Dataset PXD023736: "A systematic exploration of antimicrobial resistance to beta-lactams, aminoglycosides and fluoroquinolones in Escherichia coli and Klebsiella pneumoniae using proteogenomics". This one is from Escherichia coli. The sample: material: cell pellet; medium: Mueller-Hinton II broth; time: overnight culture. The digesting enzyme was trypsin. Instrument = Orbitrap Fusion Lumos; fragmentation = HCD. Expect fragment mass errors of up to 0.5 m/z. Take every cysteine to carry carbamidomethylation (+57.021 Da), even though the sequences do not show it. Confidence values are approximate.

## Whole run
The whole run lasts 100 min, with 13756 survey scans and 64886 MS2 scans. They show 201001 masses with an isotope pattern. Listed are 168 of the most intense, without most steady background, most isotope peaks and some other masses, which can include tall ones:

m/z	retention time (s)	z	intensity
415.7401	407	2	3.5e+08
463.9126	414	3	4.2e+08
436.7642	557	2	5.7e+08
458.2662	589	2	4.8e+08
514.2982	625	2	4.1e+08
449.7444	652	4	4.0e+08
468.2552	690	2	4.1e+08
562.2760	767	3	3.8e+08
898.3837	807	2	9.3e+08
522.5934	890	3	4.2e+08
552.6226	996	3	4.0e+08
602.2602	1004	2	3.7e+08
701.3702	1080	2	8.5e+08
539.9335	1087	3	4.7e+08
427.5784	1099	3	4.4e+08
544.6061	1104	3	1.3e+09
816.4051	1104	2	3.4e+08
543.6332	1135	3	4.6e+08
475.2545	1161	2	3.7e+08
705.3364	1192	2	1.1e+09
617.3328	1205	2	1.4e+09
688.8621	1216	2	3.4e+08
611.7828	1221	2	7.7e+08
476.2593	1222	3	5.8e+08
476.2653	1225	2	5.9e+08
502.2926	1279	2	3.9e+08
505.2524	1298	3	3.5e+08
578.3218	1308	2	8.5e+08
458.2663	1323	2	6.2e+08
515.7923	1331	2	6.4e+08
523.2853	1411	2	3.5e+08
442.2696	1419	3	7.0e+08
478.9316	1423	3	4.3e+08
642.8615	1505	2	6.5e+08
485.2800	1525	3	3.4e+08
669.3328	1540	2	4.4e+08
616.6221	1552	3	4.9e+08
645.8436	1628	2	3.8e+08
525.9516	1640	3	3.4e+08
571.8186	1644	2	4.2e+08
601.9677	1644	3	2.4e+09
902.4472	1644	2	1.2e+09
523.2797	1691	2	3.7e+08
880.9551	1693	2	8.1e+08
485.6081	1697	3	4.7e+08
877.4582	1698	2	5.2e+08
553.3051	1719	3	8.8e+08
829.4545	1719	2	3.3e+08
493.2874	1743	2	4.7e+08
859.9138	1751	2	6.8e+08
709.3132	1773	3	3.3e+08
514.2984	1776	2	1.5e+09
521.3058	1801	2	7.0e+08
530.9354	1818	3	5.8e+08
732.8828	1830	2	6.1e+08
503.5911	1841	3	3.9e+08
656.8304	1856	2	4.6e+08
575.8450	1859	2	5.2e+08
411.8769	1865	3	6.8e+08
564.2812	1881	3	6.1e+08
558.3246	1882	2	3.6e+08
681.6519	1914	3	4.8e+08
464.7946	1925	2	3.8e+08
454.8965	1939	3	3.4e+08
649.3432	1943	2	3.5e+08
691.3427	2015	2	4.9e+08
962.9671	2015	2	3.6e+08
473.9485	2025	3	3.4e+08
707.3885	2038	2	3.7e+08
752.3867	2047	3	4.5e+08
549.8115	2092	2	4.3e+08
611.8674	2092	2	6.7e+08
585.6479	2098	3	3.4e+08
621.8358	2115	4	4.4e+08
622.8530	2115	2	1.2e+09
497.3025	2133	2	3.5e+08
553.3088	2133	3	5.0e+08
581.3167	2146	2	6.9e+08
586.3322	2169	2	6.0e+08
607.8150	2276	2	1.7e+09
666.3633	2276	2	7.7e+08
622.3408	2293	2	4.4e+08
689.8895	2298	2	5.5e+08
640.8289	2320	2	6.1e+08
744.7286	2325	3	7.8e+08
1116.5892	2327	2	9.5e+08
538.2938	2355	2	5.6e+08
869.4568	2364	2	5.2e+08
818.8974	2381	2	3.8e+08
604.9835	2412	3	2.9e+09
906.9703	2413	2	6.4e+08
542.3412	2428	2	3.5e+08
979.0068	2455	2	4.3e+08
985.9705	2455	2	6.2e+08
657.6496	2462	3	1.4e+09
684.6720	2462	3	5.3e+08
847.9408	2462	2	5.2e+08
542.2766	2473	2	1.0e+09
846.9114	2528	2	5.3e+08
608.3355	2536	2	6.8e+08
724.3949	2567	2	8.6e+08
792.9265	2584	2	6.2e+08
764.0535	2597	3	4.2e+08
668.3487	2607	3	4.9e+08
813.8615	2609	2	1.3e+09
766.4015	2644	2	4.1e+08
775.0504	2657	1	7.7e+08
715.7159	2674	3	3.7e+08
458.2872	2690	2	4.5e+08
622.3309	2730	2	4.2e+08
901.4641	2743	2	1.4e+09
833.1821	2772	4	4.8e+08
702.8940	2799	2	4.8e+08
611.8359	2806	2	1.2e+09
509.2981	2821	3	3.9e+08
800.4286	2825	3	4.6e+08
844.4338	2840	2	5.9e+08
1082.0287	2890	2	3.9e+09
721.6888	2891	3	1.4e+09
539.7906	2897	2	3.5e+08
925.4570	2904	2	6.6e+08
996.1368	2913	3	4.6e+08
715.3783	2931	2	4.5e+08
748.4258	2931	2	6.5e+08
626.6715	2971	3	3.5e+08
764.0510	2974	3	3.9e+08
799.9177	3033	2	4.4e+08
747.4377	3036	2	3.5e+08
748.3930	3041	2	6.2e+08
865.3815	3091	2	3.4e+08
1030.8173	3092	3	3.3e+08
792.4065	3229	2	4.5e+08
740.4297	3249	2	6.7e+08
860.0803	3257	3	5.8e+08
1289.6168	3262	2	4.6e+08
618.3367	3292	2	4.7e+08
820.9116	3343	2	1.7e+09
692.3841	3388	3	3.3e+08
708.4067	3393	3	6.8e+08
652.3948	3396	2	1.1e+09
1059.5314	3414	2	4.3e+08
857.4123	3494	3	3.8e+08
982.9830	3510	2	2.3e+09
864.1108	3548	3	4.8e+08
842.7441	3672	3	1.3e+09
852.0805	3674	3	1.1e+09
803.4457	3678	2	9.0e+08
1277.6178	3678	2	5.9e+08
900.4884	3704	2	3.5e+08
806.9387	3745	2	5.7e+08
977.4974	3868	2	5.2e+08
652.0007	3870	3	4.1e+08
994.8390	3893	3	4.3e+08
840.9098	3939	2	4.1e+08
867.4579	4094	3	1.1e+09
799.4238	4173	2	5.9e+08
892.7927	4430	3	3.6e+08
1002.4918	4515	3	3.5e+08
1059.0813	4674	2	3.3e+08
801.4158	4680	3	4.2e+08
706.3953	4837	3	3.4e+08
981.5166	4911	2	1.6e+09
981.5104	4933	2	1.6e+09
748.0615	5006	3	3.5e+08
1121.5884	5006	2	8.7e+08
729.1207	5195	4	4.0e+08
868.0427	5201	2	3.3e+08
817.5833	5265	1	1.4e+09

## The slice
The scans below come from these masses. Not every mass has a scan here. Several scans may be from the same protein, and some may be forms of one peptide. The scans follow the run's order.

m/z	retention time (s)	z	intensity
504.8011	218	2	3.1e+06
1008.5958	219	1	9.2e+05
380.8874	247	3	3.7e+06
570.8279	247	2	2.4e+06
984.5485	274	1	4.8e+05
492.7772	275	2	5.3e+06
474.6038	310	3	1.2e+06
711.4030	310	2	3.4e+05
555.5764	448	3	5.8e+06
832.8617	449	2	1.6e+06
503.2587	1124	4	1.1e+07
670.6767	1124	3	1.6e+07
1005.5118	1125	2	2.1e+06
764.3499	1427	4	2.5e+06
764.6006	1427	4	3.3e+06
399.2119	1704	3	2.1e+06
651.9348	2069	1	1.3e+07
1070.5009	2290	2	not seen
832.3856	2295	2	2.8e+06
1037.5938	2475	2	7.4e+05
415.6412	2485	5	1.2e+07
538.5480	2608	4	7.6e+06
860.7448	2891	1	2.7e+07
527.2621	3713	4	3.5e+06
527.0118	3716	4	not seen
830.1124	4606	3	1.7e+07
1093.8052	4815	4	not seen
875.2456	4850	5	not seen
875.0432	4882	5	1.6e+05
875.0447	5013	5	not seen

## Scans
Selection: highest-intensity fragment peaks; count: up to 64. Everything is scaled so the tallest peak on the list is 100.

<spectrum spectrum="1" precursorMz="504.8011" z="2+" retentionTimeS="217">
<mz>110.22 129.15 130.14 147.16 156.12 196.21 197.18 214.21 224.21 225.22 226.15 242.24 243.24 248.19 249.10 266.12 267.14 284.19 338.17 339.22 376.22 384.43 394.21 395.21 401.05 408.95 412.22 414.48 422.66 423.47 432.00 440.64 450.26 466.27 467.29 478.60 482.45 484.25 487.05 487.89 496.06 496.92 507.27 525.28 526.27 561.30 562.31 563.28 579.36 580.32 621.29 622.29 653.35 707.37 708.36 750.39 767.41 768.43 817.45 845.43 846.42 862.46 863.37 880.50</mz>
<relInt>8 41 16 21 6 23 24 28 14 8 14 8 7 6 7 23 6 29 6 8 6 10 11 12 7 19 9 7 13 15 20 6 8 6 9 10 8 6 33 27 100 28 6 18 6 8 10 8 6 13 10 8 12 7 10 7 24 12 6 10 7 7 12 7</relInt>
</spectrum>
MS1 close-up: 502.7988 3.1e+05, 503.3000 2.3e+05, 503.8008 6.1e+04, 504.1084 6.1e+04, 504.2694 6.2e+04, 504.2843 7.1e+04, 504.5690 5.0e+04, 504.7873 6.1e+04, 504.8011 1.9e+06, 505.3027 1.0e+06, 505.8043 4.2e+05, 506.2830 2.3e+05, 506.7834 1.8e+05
Interpretation: QLNKLQHK
Certainty: high, 99%
Source protein: Ribosome-associated factor Y (yfiA, P0AD51)
Fragment ions:
147.16 y1
284.19 y2
412.22 y3
525.28 y4
653.35 y5
767.41 y6
384.43 y6++
880.50 y7
440.64 y7++
242.24 b2
484.25 b4
862.46 b7
129.15 y1-H2O
266.12 y2-H2O
394.21 y3-H2O
395.21 y3-NH3
507.27 y4-H2O
750.39 y6-NH3
224.21 b2-H2O
338.17 b3-H2O
339.22 b3-NH3
466.27 b4-H2O
467.29 b4-NH3
579.36 b5-H2O
580.32 b5-NH3
707.37 b6-H2O
708.36 b6-NH3
845.43 b7-NH3
214.21 a2
496.06 p-H2O++
526.27 y4 isotope
768.43 y6 isotope
846.42 b7-NH3 isotope

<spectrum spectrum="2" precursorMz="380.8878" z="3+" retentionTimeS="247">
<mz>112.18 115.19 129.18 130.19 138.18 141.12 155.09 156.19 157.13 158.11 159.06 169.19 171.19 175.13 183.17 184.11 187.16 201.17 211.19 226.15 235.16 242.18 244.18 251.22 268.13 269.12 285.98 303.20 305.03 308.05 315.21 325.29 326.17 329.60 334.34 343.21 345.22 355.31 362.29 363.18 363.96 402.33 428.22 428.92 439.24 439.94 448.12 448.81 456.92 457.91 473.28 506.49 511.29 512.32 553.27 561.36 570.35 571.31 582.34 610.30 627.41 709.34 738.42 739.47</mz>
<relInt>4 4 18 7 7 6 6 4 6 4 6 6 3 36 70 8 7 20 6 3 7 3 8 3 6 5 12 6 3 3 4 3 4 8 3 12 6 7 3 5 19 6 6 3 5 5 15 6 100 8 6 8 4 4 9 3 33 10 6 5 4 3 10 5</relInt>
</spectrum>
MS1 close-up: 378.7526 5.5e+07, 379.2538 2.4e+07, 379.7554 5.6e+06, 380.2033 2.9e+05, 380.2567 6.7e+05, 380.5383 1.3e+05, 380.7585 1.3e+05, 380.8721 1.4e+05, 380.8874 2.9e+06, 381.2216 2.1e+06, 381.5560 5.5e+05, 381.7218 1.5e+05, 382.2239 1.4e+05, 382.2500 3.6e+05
Interpretation: EVGERPAVKR
Certainty: high, 99%
Source protein: Disulfide-bond oxidoreductase YghU (yghU, Q46845)
Fragment ions:
175.13 y1
303.20 y2
402.33 y3
473.28 y4
570.35 y5
363.96 y6++
428.22 y7++
456.92 y8++
157.13 y1-H2O
268.13 b3-H2O
553.27 b5-H2O
201.17 a2

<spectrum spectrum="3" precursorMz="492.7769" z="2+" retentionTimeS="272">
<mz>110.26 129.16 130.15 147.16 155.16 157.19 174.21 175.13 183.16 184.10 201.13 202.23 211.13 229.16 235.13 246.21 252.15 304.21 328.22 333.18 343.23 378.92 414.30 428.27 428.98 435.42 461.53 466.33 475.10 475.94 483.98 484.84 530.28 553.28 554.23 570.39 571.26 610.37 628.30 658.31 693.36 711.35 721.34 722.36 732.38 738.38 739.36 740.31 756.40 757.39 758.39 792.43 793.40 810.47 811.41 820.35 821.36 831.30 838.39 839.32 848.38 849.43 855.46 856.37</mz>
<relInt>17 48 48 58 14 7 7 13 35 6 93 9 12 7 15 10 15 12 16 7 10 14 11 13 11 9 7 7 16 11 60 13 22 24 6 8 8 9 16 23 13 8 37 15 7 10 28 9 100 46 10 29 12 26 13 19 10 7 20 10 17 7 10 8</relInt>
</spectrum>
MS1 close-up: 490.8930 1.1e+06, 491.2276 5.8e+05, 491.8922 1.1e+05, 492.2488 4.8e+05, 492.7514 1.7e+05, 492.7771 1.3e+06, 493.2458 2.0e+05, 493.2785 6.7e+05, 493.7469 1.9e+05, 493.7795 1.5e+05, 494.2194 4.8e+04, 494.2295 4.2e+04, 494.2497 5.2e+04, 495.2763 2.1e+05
Compared with scan 2, this peptide measures about 156.10 Da lighter. Moved by the same mass, divided by the ion's charge: scan 2's y2 to 147.16 (y1 here), y3 to 246.21 (y2 here), y5 to 414.30 (y4 here), y8++ to 378.92 (y7++ here).
Interpretation: EVGERPAVK
Certainty: high, 99%
Source protein: Disulfide-bond oxidoreductase YghU (yghU, Q46845)
Fragment ions:
147.16 y1
246.21 y2
414.30 y4
570.39 y5
756.40 y7
378.92 y7++
855.46 y8
428.27 y8++
739.36 b7
838.39 b8
129.16 y1-H2O
738.38 y7-H2O
211.13 b2-H2O
721.34 b7-H2O
820.35 b8-H2O
201.13 a2
553.28 b5-H2O or y5-NH3
483.98 p-H2O++
740.31 b7 isotope
757.39 y7 isotope
839.32 b8 isotope

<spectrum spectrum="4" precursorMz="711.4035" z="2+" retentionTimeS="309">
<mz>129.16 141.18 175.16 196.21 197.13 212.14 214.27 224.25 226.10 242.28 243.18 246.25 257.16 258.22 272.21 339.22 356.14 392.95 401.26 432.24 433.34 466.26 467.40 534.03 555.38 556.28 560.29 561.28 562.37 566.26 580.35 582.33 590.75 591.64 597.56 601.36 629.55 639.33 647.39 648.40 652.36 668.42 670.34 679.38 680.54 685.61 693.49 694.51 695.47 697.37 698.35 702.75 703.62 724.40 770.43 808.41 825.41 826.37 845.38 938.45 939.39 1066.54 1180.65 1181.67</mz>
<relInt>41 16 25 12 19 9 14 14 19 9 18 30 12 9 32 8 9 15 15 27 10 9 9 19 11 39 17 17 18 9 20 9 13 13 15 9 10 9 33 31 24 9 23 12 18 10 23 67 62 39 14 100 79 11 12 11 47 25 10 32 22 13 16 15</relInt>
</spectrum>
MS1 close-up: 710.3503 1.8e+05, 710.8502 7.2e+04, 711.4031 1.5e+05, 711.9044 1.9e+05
Relative to scan 1, this peptide measures about 413.20 Da heavier. Recurring here: scan 1's b2. Shifted by that mass: scan 1's y1 to 560.29 (y5 here), y2 to 697.37 (y6 here), y3 to 825.41 (y7 here), y4 to 938.45 (y8 here), y5 to 1066.54 (y9 here).
Interpretation: QLNKLQHKGEAR
Certainty: high, 99%
Source protein: Ribosome-associated factor Y (yfiA, P0AD51)
Fragment ions:
175.16 y1
246.25 y2
432.24 y4
560.29 y5
697.37 y6
825.41 y7
938.45 y8
1066.54 y9
534.03 y9++
1180.65 y10
647.39 y11++
242.28 b2
356.14 b3
679.38 y6-H2O
808.41 y7-NH3
339.22 b3-NH3
466.26 b4-H2O
580.35 b5-NH3
845.38 b7-NH3
702.75 p-H2O++
433.34 y4 isotope
698.35 y6 isotope
826.37 y7 isotope
939.39 y8 isotope

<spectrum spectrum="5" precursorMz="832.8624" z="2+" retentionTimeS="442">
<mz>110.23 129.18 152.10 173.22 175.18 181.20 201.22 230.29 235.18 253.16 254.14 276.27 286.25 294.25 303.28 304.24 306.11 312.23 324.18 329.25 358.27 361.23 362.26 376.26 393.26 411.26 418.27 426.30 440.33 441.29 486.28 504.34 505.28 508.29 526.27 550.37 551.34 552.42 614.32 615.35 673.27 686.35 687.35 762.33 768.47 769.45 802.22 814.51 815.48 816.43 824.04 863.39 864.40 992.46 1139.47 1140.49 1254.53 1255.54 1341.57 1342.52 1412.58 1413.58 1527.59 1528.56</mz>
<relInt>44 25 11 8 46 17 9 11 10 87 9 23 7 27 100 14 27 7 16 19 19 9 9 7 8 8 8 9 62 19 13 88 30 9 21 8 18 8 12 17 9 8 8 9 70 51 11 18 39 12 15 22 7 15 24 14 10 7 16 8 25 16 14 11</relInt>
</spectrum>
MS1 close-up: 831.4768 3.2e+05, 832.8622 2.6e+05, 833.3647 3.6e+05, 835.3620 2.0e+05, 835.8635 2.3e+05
Interpretation: HDASDFETNTEDKR
Certainty: high, 99%
Source protein: Disulfide-bond oxidoreductase YghU (yghU, Q46845)
Fragment ions:
175.18 y1
303.28 y2
418.27 y3
762.33 y6
863.39 y7
992.46 y8
1139.47 y9
1254.53 y10
1341.57 y11
1412.58 y12
1527.59 y13
253.16 b2
324.18 b3
411.26 b4
526.27 b5
673.27 b6
802.22 b7
286.25 y2-NH3
235.18 b2-H2O
306.11 b3-H2O
393.26 b4-H2O
508.29 b5-H2O
824.04 p-H2O++
864.40 y7 isotope
1140.49 y9 isotope
1255.54 y10 isotope
1342.52 y11 isotope
1413.58 y12 isotope
1528.56 y13 isotope

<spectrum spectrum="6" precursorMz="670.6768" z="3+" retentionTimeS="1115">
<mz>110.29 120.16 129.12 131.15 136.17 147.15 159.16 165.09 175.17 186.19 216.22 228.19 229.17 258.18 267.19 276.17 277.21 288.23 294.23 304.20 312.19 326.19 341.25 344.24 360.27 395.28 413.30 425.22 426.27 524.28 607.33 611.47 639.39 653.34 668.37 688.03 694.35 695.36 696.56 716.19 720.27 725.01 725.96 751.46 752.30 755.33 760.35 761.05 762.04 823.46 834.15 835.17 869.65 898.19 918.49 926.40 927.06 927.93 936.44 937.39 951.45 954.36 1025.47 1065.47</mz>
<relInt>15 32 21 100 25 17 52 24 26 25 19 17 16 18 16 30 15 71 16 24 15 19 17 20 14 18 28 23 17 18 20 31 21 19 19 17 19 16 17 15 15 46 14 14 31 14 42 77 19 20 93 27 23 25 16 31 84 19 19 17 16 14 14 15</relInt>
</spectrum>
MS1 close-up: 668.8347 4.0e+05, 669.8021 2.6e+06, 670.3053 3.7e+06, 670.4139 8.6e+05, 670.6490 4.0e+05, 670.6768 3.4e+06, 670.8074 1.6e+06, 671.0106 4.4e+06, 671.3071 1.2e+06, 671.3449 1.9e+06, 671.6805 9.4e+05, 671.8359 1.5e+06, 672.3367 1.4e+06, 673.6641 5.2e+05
Interpretation: SAGGAFANINRPVSGPTHEK
Certainty: high, 99%
Source protein: Disulfide-bond oxidoreductase YghU (yghU, Q46845)
Fragment ions:
147.15 y1
276.17 y2
413.30 y3
668.37 y6
755.33 y7
951.45 y9
725.01 y13++
760.35 y14++
834.15 y15++
869.65 y16++
898.19 y17++
926.40 y18++
159.16 b2
216.22 b3
344.24 b5
129.12 y1-H2O
326.19 b5-H2O
131.15 a2
395.28 y3-H2O or b9++
611.47 y5 or y11++
110.29 immonium H
120.16 immonium F

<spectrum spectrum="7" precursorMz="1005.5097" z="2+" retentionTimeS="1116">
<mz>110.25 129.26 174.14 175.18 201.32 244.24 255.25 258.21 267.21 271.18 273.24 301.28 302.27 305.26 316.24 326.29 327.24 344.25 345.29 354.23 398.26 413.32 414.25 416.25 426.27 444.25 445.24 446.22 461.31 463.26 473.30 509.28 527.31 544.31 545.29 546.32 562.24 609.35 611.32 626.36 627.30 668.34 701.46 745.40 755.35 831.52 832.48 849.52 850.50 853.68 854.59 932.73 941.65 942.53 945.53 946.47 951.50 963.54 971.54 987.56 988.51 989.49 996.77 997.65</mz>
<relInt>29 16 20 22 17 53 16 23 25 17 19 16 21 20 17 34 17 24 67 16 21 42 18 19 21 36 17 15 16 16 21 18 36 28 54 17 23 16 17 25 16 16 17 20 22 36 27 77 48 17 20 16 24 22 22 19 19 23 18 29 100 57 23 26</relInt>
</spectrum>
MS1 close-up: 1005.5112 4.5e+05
The same neutral mass as scan 6, at another charge and at about the same time. Shared peaks include scan 6's b5, y3, y6, y7 and y9.
Interpretation: SAGGAFANINRPVSGPTHEK
Certainty: high, 99%
Source protein: Disulfide-bond oxidoreductase YghU (yghU, Q46845)
Fragment ions:
413.32 y3
611.32 y5
668.34 y6
755.35 y7
854.59 y8
951.50 y9
273.24 b4
344.25 b5
562.24 b7
129.26 y1-H2O
258.21 y2-H2O
255.25 b4-H2O
326.29 b5-H2O
473.30 b6-H2O
544.31 b7-H2O
316.24 a5
463.26 a6
996.77 p-H2O++
110.25 immonium H

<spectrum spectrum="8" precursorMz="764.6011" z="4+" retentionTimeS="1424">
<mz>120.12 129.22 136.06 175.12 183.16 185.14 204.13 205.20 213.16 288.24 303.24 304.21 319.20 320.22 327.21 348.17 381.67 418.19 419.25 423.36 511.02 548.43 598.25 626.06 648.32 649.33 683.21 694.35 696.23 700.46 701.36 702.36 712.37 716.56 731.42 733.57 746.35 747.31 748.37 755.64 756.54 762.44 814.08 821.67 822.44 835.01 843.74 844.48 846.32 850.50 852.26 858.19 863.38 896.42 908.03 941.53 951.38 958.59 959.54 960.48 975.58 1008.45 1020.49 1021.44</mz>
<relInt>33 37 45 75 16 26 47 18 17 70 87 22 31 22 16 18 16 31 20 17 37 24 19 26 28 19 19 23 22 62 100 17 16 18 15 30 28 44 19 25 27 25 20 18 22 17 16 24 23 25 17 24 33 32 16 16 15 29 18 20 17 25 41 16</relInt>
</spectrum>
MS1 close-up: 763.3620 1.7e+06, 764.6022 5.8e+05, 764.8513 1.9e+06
Interpretation: TN(+0.98)GPLNEQLHERHDASDFETNTEDKR via the M+1 peak
Certainty: medium, 80%
Alternative assignments: TNGPLN(+0.98)EQLHERHDASDFETNTEDKR via the M+1 peak, very low, 5%
Source protein: Disulfide-bond oxidoreductase YghU (yghU, Q46845)
Fragment ions for the first candidate:
175.12 y1
303.24 y2
418.19 y3
648.32 y5
762.44 y6
381.67 y6++
863.38 y7
975.58 y16++
598.25 b6
958.59 b17++
120.12 immonium F

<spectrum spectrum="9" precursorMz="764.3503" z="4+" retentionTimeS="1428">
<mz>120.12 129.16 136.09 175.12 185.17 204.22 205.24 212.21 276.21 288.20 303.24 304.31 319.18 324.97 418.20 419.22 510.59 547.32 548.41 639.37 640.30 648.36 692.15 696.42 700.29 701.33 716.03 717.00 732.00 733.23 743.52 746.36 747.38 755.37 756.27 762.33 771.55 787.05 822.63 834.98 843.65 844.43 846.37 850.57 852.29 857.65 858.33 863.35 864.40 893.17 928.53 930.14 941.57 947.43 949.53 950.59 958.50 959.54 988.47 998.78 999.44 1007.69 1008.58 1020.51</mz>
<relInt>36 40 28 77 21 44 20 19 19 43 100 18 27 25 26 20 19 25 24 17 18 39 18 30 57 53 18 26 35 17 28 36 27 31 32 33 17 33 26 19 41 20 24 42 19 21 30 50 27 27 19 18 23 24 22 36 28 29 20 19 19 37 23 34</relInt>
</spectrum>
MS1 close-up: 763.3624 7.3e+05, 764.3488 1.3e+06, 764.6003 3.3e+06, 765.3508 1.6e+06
Compared with scan 5, the neutral mass is about 1389.66 Da heavier. The peaks in common include scan 5's y1, y2, y3, y6 and y7.
Interpretation: TN(+0.98)GPLNEQLHERHDASDFETNTEDKR
Certainty: medium, 80%
Alternative assignments: TNGPLN(+0.98)EQLHERHDASDFETNTEDKR, very low, 5%
Same sequence; the site is what is uncertain.
Source protein: Disulfide-bond oxidoreductase YghU (yghU, Q46845)
Fragment ions for the first candidate:
175.12 y1
303.24 y2
418.20 y3
547.32 y4
648.36 y5
762.33 y6
863.35 y7
857.65 b15++
958.50 b17++
846.37 y7-NH3
949.53 b17-H2O++
755.37 b13-H2O++ or y13-H2O++
120.12 immonium F
864.40 y7 isotope

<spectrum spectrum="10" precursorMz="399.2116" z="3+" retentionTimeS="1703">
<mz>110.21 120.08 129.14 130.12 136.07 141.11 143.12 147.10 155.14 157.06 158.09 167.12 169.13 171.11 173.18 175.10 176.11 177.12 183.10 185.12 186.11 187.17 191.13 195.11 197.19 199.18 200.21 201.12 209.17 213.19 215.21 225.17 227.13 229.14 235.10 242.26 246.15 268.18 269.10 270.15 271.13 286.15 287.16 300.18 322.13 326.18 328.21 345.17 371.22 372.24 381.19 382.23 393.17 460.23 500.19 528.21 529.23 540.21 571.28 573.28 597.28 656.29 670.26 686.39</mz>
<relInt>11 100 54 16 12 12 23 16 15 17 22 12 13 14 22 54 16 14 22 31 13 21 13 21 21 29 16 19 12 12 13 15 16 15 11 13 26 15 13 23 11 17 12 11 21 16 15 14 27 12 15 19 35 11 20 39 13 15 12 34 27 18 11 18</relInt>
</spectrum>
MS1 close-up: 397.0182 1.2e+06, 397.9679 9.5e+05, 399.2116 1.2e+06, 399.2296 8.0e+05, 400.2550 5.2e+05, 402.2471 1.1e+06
Interpretation: RLEEAGFAFR
Certainty: high, 99%
Source protein: Epimerase family protein YfcH (yfcH, P77775)
Fragment ions:
175.10 y1
322.13 y2
393.17 y3
540.21 y4
597.28 y5
270.15 b2
528.21 b4
300.18 b5++
656.29 b6
157.06 y1-H2O
158.09 y1-NH3
381.19 b3-H2O
129.14 a1
371.22 a3
120.08 immonium F
529.23 b4 isotope

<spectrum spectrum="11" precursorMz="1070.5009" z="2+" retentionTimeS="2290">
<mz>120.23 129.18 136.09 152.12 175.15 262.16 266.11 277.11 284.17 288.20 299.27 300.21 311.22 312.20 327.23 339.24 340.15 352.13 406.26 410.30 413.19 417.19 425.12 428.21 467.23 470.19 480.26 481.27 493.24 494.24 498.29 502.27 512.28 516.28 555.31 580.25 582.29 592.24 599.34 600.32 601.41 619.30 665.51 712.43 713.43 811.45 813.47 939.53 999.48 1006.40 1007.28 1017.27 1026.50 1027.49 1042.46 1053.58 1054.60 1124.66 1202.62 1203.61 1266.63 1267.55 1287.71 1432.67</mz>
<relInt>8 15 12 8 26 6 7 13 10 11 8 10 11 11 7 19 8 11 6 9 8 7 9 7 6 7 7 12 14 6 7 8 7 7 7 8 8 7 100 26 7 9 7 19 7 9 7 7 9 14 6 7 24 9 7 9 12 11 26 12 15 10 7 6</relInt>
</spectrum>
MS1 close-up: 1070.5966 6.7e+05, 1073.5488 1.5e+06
Interpretation: M(+15.99)NYHQYYPVDIVNGPGTR
Certainty: fairly high, 90%
Source protein: Anaerobic ribonucleoside-triphosphate reductase-activating protein (nrdG, P0A9N9)
Fragment ions:
175.15 y1
813.47 y8
1124.66 y11
1287.71 y12
262.16 b2
425.12 b3
413.19 y4-NH3
470.19 y5-NH3
1432.67 y13-H2O
999.48 b7-NH3
120.23 a1
136.09 immonium Y

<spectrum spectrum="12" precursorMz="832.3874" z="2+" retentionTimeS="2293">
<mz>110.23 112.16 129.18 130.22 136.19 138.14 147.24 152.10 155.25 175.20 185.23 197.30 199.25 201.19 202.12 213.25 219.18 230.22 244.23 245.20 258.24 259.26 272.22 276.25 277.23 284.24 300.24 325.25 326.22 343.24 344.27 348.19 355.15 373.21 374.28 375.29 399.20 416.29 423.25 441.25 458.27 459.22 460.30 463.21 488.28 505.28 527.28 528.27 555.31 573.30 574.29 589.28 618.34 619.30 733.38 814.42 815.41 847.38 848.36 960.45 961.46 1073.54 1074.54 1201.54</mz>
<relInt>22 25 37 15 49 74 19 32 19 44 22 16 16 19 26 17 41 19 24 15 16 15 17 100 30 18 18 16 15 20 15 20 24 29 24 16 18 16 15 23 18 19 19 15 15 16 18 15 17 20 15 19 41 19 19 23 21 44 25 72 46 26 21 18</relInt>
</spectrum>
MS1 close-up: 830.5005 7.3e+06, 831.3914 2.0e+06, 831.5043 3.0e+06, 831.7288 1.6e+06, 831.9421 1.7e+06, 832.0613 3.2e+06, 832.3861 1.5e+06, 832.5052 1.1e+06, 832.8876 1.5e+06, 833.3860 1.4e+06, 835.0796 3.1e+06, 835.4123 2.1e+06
Interpretation: AM(+15.99)EDQIINDLNDTR
Certainty: high, 99%
Source protein: Anaerobic ribonucleoside-triphosphate reductase-activating protein (nrdG, P0A9N9)
Fragment ions:
175.20 y1
276.25 y2
505.28 y4
618.34 y5
733.38 y6
847.38 y7
960.45 y8
1073.54 y9
1201.54 y10
219.18 b2
348.19 b3
463.21 b4
373.21 y3-H2O
573.30 b5-H2O
619.30 y5 isotope
848.36 y7 isotope
961.46 y8 isotope
1074.54 y9 isotope

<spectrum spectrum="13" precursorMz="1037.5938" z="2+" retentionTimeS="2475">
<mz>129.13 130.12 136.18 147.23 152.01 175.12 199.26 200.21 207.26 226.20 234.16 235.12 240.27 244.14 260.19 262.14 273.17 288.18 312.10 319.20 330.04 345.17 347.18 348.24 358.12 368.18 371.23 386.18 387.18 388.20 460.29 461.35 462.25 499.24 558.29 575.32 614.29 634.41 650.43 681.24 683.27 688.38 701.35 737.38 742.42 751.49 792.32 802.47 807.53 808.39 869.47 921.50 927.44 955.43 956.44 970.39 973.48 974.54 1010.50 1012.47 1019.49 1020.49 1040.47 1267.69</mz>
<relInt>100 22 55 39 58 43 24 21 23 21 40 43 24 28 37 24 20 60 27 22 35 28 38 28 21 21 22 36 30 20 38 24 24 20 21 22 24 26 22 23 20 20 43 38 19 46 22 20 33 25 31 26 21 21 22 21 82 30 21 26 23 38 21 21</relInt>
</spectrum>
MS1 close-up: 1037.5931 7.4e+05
Interpretation: LEKW(+3.99)QTHLINPHIILSK
Certainty: fairly high, 85%
Source protein: Ribosome-associated factor Y (yfiA, P0AD51)
Fragment ions:
147.23 y1
234.16 y2
347.18 y3
460.29 y4
807.53 y7
921.50 y8
371.23 b3
927.44 b7
1040.47 b8
1267.69 b10
751.49 b12++
129.13 y1-H2O

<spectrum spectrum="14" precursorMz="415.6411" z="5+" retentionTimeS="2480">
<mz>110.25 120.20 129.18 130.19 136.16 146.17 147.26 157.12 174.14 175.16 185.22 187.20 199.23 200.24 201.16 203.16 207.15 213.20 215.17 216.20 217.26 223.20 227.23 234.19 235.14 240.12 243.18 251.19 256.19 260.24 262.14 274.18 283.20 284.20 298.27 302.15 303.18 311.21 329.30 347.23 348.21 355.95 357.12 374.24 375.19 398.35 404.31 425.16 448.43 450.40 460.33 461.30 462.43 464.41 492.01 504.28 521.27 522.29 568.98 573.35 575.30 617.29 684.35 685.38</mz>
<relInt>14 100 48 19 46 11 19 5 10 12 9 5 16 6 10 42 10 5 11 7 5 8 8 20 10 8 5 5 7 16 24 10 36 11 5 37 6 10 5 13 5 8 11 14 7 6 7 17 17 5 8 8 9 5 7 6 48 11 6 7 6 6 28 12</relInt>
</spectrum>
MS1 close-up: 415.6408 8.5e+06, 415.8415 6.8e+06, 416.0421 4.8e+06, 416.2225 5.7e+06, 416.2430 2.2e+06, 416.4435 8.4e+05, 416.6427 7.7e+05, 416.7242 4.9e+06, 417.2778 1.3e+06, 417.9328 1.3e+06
The same neutral mass as scan 13, in a different charge state and at about the same time. Shared peaks include scan 13's y1, y2, y3 and y4.
Interpretation: LEKW(+3.99)QTHLINPHIILSK
Certainty: medium, 70%
Source protein: Ribosome-associated factor Y (yfiA, P0AD51), if the peptide is right
Fragment ions:
147.26 y1
234.19 y2
347.23 y3
174.14 y3++
460.33 y4
573.35 y5
243.18 b2
521.27 b8++
129.18 y1-H2O
329.30 y3-H2O
215.17 a2
110.25 immonium H

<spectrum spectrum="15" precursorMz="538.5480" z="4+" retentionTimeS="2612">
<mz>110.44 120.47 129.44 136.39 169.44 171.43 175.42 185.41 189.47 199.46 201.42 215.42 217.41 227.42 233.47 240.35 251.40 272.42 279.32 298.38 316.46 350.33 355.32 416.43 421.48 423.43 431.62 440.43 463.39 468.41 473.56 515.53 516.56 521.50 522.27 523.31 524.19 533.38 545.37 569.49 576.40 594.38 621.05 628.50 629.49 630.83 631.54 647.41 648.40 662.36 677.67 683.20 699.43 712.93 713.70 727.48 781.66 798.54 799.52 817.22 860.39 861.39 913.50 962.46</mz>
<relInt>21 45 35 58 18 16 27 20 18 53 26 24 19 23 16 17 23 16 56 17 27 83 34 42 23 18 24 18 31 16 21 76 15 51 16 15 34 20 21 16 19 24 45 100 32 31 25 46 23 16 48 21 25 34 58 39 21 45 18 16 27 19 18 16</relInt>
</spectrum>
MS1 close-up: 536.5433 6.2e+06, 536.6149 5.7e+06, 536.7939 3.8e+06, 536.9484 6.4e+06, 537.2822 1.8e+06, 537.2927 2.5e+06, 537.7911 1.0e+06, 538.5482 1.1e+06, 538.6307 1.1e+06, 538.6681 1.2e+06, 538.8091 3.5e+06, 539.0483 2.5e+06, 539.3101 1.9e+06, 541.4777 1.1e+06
Interpretation: NEQFAHALGHALHRPAILR
Certainty: high, 99%
Source protein: Epimerase family protein YfcH (yfcH, P77775)
Fragment ions:
175.42 y1
201.42 y3++
569.49 y5
524.19 y9++
621.05 y11++
677.67 y12++
712.93 y13++
781.66 y14++
521.50 y14+++
817.22 y15++
594.38 y16+++
727.48 b6
798.54 b7
699.43 a6
110.44 immonium H
120.47 immonium F
799.52 b7 isotope

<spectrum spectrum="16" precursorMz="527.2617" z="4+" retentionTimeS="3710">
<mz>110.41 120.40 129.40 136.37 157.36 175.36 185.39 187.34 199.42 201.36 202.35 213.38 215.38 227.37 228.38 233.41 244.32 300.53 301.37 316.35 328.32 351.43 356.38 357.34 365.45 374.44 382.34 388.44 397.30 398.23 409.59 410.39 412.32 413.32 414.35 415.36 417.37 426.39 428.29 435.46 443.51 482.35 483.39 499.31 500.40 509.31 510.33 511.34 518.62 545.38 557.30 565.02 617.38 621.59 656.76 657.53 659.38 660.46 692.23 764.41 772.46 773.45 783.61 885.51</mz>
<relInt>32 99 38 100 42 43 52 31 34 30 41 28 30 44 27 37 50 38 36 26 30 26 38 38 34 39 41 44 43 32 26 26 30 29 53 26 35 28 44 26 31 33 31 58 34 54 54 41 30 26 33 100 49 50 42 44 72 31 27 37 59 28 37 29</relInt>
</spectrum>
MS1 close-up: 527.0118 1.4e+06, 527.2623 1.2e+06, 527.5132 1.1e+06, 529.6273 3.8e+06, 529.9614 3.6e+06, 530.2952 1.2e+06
Interpretation: HEDM(+15.99)YTAINELINKLER via the M+1 peak
Certainty: low, 55%
Alternative assignments: HEDM(+15.99)YTAIN(+0.98)ELINKLER, very low, 30%
Either deamidation, or the instrument picked a heavier isotope.
Source protein: Ribosome-associated factor Y (yfiA, P0AD51)
Fragment ions for the first candidate:
175.36 y1
417.37 y3
545.38 y4
659.38 y5
772.46 y6
885.51 y7
565.02 y9++
621.59 y10++
382.34 b3
692.23 b5
397.30 b6++
136.37 immonium Y
660.46 y5 isotope
773.45 y6 isotope

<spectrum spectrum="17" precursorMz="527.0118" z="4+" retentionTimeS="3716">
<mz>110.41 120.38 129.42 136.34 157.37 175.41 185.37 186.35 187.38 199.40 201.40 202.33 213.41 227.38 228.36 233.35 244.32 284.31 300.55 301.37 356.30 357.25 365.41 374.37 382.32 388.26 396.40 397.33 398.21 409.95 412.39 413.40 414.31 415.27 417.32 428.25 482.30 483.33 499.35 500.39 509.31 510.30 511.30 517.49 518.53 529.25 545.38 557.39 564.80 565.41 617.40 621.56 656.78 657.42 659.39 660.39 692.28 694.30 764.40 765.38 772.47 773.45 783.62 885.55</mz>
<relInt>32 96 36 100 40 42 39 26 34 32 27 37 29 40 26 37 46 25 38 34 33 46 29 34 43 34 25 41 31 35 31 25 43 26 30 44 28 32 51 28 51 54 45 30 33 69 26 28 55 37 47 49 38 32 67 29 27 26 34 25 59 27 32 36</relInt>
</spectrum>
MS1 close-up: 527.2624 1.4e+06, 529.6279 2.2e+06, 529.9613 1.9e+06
Interpretation: HEDM(+15.99)YTAINELINKLER
Certainty: high, 99%
Source protein: Ribosome-associated factor Y (yfiA, P0AD51)
Fragment ions:
175.41 y1
417.32 y3
545.38 y4
659.39 y5
772.47 y6
885.55 y7
564.80 y9++
621.56 y10++
382.32 b3
529.25 b4
692.28 b5
397.33 b6++
656.78 y11++ or y16+++
136.34 immonium Y
660.39 y5 isotope
773.45 y6 isotope

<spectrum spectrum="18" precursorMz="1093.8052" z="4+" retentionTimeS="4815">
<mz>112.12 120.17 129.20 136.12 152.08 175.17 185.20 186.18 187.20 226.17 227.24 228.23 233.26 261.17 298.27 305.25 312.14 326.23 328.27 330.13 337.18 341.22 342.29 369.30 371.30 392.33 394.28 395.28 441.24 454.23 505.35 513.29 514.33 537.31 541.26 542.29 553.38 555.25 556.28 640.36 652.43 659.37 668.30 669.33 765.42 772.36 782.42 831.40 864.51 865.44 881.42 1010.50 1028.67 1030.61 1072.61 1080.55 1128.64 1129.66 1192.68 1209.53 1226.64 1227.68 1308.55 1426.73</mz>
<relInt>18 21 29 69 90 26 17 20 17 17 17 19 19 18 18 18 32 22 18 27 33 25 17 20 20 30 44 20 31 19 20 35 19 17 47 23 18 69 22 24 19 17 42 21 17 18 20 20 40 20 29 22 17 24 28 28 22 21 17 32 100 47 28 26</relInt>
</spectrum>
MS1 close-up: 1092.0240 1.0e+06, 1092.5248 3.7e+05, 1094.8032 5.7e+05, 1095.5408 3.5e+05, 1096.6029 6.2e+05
Interpretation: EPQGFVADATINTPNGVLVASGKHEDM(+15.99)YTAINELINKLER via the M+1 peak
Certainty: very low, 35%
Alternative assignments: EPQGFVADATINTPN(+0.98)GVLVASGKHEDM(+15.99)YTAINELINKLER, very low, 15%
Either deamidation, or the instrument picked a heavier isotope.
Source protein: Ribosome-associated factor Y (yfiA, P0AD51), if the peptide is right
Fragment ions for the first candidate:
175.17 y1
659.37 y5
772.36 y6
1128.64 y9
227.24 b2
337.18 b3-H2O
394.28 b4-H2O
541.26 b5-H2O
640.36 b6-H2O
1226.64 b12-NH3
120.17 immonium F
136.12 immonium Y
1227.68 b12-NH3 isotope

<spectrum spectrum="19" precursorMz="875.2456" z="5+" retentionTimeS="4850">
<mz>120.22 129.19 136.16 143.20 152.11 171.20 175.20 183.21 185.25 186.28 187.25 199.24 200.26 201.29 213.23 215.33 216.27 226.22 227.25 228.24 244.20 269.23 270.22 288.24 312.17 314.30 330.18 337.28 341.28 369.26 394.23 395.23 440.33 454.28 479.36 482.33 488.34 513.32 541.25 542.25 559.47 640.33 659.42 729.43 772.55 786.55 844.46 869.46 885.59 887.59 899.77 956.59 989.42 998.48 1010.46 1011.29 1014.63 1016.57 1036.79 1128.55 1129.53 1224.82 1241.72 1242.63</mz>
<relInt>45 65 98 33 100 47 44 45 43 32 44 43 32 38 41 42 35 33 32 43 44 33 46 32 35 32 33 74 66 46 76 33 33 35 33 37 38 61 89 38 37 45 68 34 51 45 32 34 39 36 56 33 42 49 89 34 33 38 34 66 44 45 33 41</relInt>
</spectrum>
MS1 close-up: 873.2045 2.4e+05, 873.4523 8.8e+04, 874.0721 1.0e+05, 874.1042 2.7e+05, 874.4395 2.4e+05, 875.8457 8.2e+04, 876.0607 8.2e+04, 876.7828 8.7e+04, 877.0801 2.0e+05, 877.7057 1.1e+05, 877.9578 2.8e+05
Interpretation: EPQGFVADATINTPNGVLVASGKHEDM(+15.99)YTAINELINKLER via the M+1 peak
Certainty: low, 50%
Alternative assignments: EPQGFVADATINTPN(+0.98)GVLVASGKHEDM(+15.99)YTAINELINKLER, very low, 25%; EPQGFVADATIN(+0.98)TPNGVLVASGKHEDM(+15.99)YTAINELINKLER, very low, 5%
Source protein: Ribosome-associated factor Y (yfiA, P0AD51)
Fragment ions for the first candidate:
175.20 y1
659.42 y5
772.55 y6
885.59 y7
1014.63 y8
1128.55 y9
1241.72 y10
1224.82 y21++
729.43 b7
844.46 b8
1016.57 b10
199.24 a2
998.48 b20++ or b10-H2O
120.22 immonium F
136.16 immonium Y

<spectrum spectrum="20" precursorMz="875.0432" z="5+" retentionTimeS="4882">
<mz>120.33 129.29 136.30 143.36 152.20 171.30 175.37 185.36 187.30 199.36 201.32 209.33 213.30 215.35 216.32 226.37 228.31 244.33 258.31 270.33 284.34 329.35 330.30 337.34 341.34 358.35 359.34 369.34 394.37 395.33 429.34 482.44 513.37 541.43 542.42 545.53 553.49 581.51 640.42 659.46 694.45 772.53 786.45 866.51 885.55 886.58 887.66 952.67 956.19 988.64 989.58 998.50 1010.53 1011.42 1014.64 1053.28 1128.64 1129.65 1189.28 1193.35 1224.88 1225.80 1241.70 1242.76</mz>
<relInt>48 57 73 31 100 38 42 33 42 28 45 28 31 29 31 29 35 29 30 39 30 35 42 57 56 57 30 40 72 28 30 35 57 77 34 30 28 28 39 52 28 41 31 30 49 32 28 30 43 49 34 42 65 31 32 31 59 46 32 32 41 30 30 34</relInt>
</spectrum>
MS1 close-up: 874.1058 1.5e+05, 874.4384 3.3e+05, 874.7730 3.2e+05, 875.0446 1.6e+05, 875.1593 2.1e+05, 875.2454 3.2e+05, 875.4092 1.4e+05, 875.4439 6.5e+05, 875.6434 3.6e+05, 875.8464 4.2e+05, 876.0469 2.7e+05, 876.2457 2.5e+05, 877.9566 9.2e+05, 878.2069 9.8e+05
Relative to scan 17, the neutral mass is about 2266.16 Da heavier. Recurring here: that scan's y4, y5, y6 and y7.
Interpretation: EPQGFVADATINTPNGVLVASGKHEDM(+15.99)YTAINELINKLER
Certainty: fairly high, 90%
Source protein: Ribosome-associated factor Y (yfiA, P0AD51)
Fragment ions:
209.33 y3++
545.53 y4
659.46 y5
772.53 y6
885.55 y7
1014.64 y8
1128.64 y9
1241.70 y10
1053.28 y17++
1189.28 y20++
1224.88 y21++
998.50 b10-H2O or b20++
120.33 immonium F
136.30 immonium Y
886.58 y7 isotope

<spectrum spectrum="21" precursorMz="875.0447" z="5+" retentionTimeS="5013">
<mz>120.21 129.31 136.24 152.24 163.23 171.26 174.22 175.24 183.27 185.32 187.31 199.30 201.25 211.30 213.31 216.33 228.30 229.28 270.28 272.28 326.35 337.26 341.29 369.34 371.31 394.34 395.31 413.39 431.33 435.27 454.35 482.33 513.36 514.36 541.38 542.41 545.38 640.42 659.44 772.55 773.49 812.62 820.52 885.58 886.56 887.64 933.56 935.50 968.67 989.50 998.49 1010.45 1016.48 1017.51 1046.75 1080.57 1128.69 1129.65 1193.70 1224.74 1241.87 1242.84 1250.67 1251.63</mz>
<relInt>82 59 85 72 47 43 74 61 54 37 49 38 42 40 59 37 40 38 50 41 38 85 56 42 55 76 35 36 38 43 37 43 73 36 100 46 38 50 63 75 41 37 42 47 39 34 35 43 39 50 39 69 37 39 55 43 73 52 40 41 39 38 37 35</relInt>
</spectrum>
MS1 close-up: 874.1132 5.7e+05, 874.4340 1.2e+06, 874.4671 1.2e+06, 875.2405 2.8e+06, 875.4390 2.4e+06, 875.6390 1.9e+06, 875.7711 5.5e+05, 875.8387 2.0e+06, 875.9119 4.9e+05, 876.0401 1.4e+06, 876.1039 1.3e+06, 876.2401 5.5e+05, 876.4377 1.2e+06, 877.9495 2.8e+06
Same precursor as scan 20, but 2 min later. The peaks in common include that scan's y4, y5, y6, y7, y9, y10 and y21++.
Interpretation: EPQGFVADATINTPNGVLVASGKHEDM(+15.99)YTAINELINKLER
Certainty: fairly high, 90%
Source protein: Ribosome-associated factor Y (yfiA, P0AD51)
Fragment ions:
545.38 y4
659.44 y5
772.55 y6
885.58 y7
1128.69 y9
1241.87 y10
1224.74 y21++
1016.48 b10
337.26 b3-H2O
640.42 b6-H2O
998.49 b10-H2O or b20++
120.21 immonium F
136.24 immonium Y
773.49 y6 isotope
1242.84 y10 isotope

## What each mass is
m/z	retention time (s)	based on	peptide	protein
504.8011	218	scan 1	QLNKLQHK	yfiA
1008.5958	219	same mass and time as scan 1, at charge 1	QLNKLQHK	yfiA
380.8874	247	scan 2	EVGERPAVKR	yghU
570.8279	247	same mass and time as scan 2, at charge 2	EVGERPAVKR	yghU
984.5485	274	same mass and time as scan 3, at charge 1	EVGERPAVK	yghU
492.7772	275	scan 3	EVGERPAVK	yghU
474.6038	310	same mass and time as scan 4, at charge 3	QLNKLQHKGEAR	yfiA
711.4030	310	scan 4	QLNKLQHKGEAR	yfiA
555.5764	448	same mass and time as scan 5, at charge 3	HDASDFETNTEDKR	yghU
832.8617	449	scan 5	HDASDFETNTEDKR	yghU
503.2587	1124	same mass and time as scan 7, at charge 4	SAGGAFANINRPVSGPTHEK	yghU
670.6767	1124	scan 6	SAGGAFANINRPVSGPTHEK	yghU
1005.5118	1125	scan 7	SAGGAFANINRPVSGPTHEK	yghU
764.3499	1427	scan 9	TN(+0.98)GPLNEQLHERHDASDFETNTEDKR (site uncertain)	yghU
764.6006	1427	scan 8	TN(+0.98)GPLNEQLHERHDASDFETNTEDKR via the M+1 peak (uncertain)	yghU
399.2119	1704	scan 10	RLEEAGFAFR	yfcH
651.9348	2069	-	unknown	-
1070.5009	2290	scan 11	M(+15.99)NYHQYYPVDIVNGPGTR	nrdG
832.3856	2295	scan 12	AM(+15.99)EDQIINDLNDTR	nrdG
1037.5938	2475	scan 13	LEKW(+3.99)QTHLINPHIILSK	yfiA
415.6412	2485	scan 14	LEKW(+3.99)QTHLINPHIILSK (uncertain)	yfiA, if the peptide is right
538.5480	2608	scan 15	NEQFAHALGHALHRPAILR	yfcH
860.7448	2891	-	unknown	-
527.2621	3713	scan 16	HEDM(+15.99)YTAINELINKLER via the M+1 peak (uncertain)	yfiA
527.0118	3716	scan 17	HEDM(+15.99)YTAINELINKLER	yfiA
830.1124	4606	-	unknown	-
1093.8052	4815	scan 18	EPQGFVADATINTPNGVLVASGKHEDM(+15.99)YTAINELINKLER via the M+1 peak (only a guess)	yfiA, if the peptide is right
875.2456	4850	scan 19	EPQGFVADATINTPNGVLVASGKHEDM(+15.99)YTAINELINKLER via the M+1 peak (modification uncertain)	yfiA
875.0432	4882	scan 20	EPQGFVADATINTPNGVLVASGKHEDM(+15.99)YTAINELINKLER	yfiA
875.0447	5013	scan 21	EPQGFVADATINTPNGVLVASGKHEDM(+15.99)YTAINELINKLER	yfiA

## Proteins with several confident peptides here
- Scans 1, 4, 13, 16, 17, 19, 20 and 21: 5 peptides of Ribosome-associated factor Y (yfiA, P0AD51). These scans cover residues 27-95 of its 113 residues. Scans 14 and 18 may belong here too.
- Scans 2, 3, 5, 6, 7, 8 and 9: 5 peptides of Disulfide-bond oxidoreductase YghU (yghU, Q46845). These scans cover residues 17-36, 245-254 and 261-286 of its 288 residues.
- Scans 10 and 15: 2 peptides of Epimerase family protein YfcH (yfcH, P77775). These scans cover residues 230-248 and 275-284 of its 297 residues.
- Scans 11 and 12: 2 peptides of Anaerobic ribonucleoside-triphosphate reductase-activating protein (nrdG, P0A9N9). These scans cover residues 1-18 and 50-63 of its 154 residues.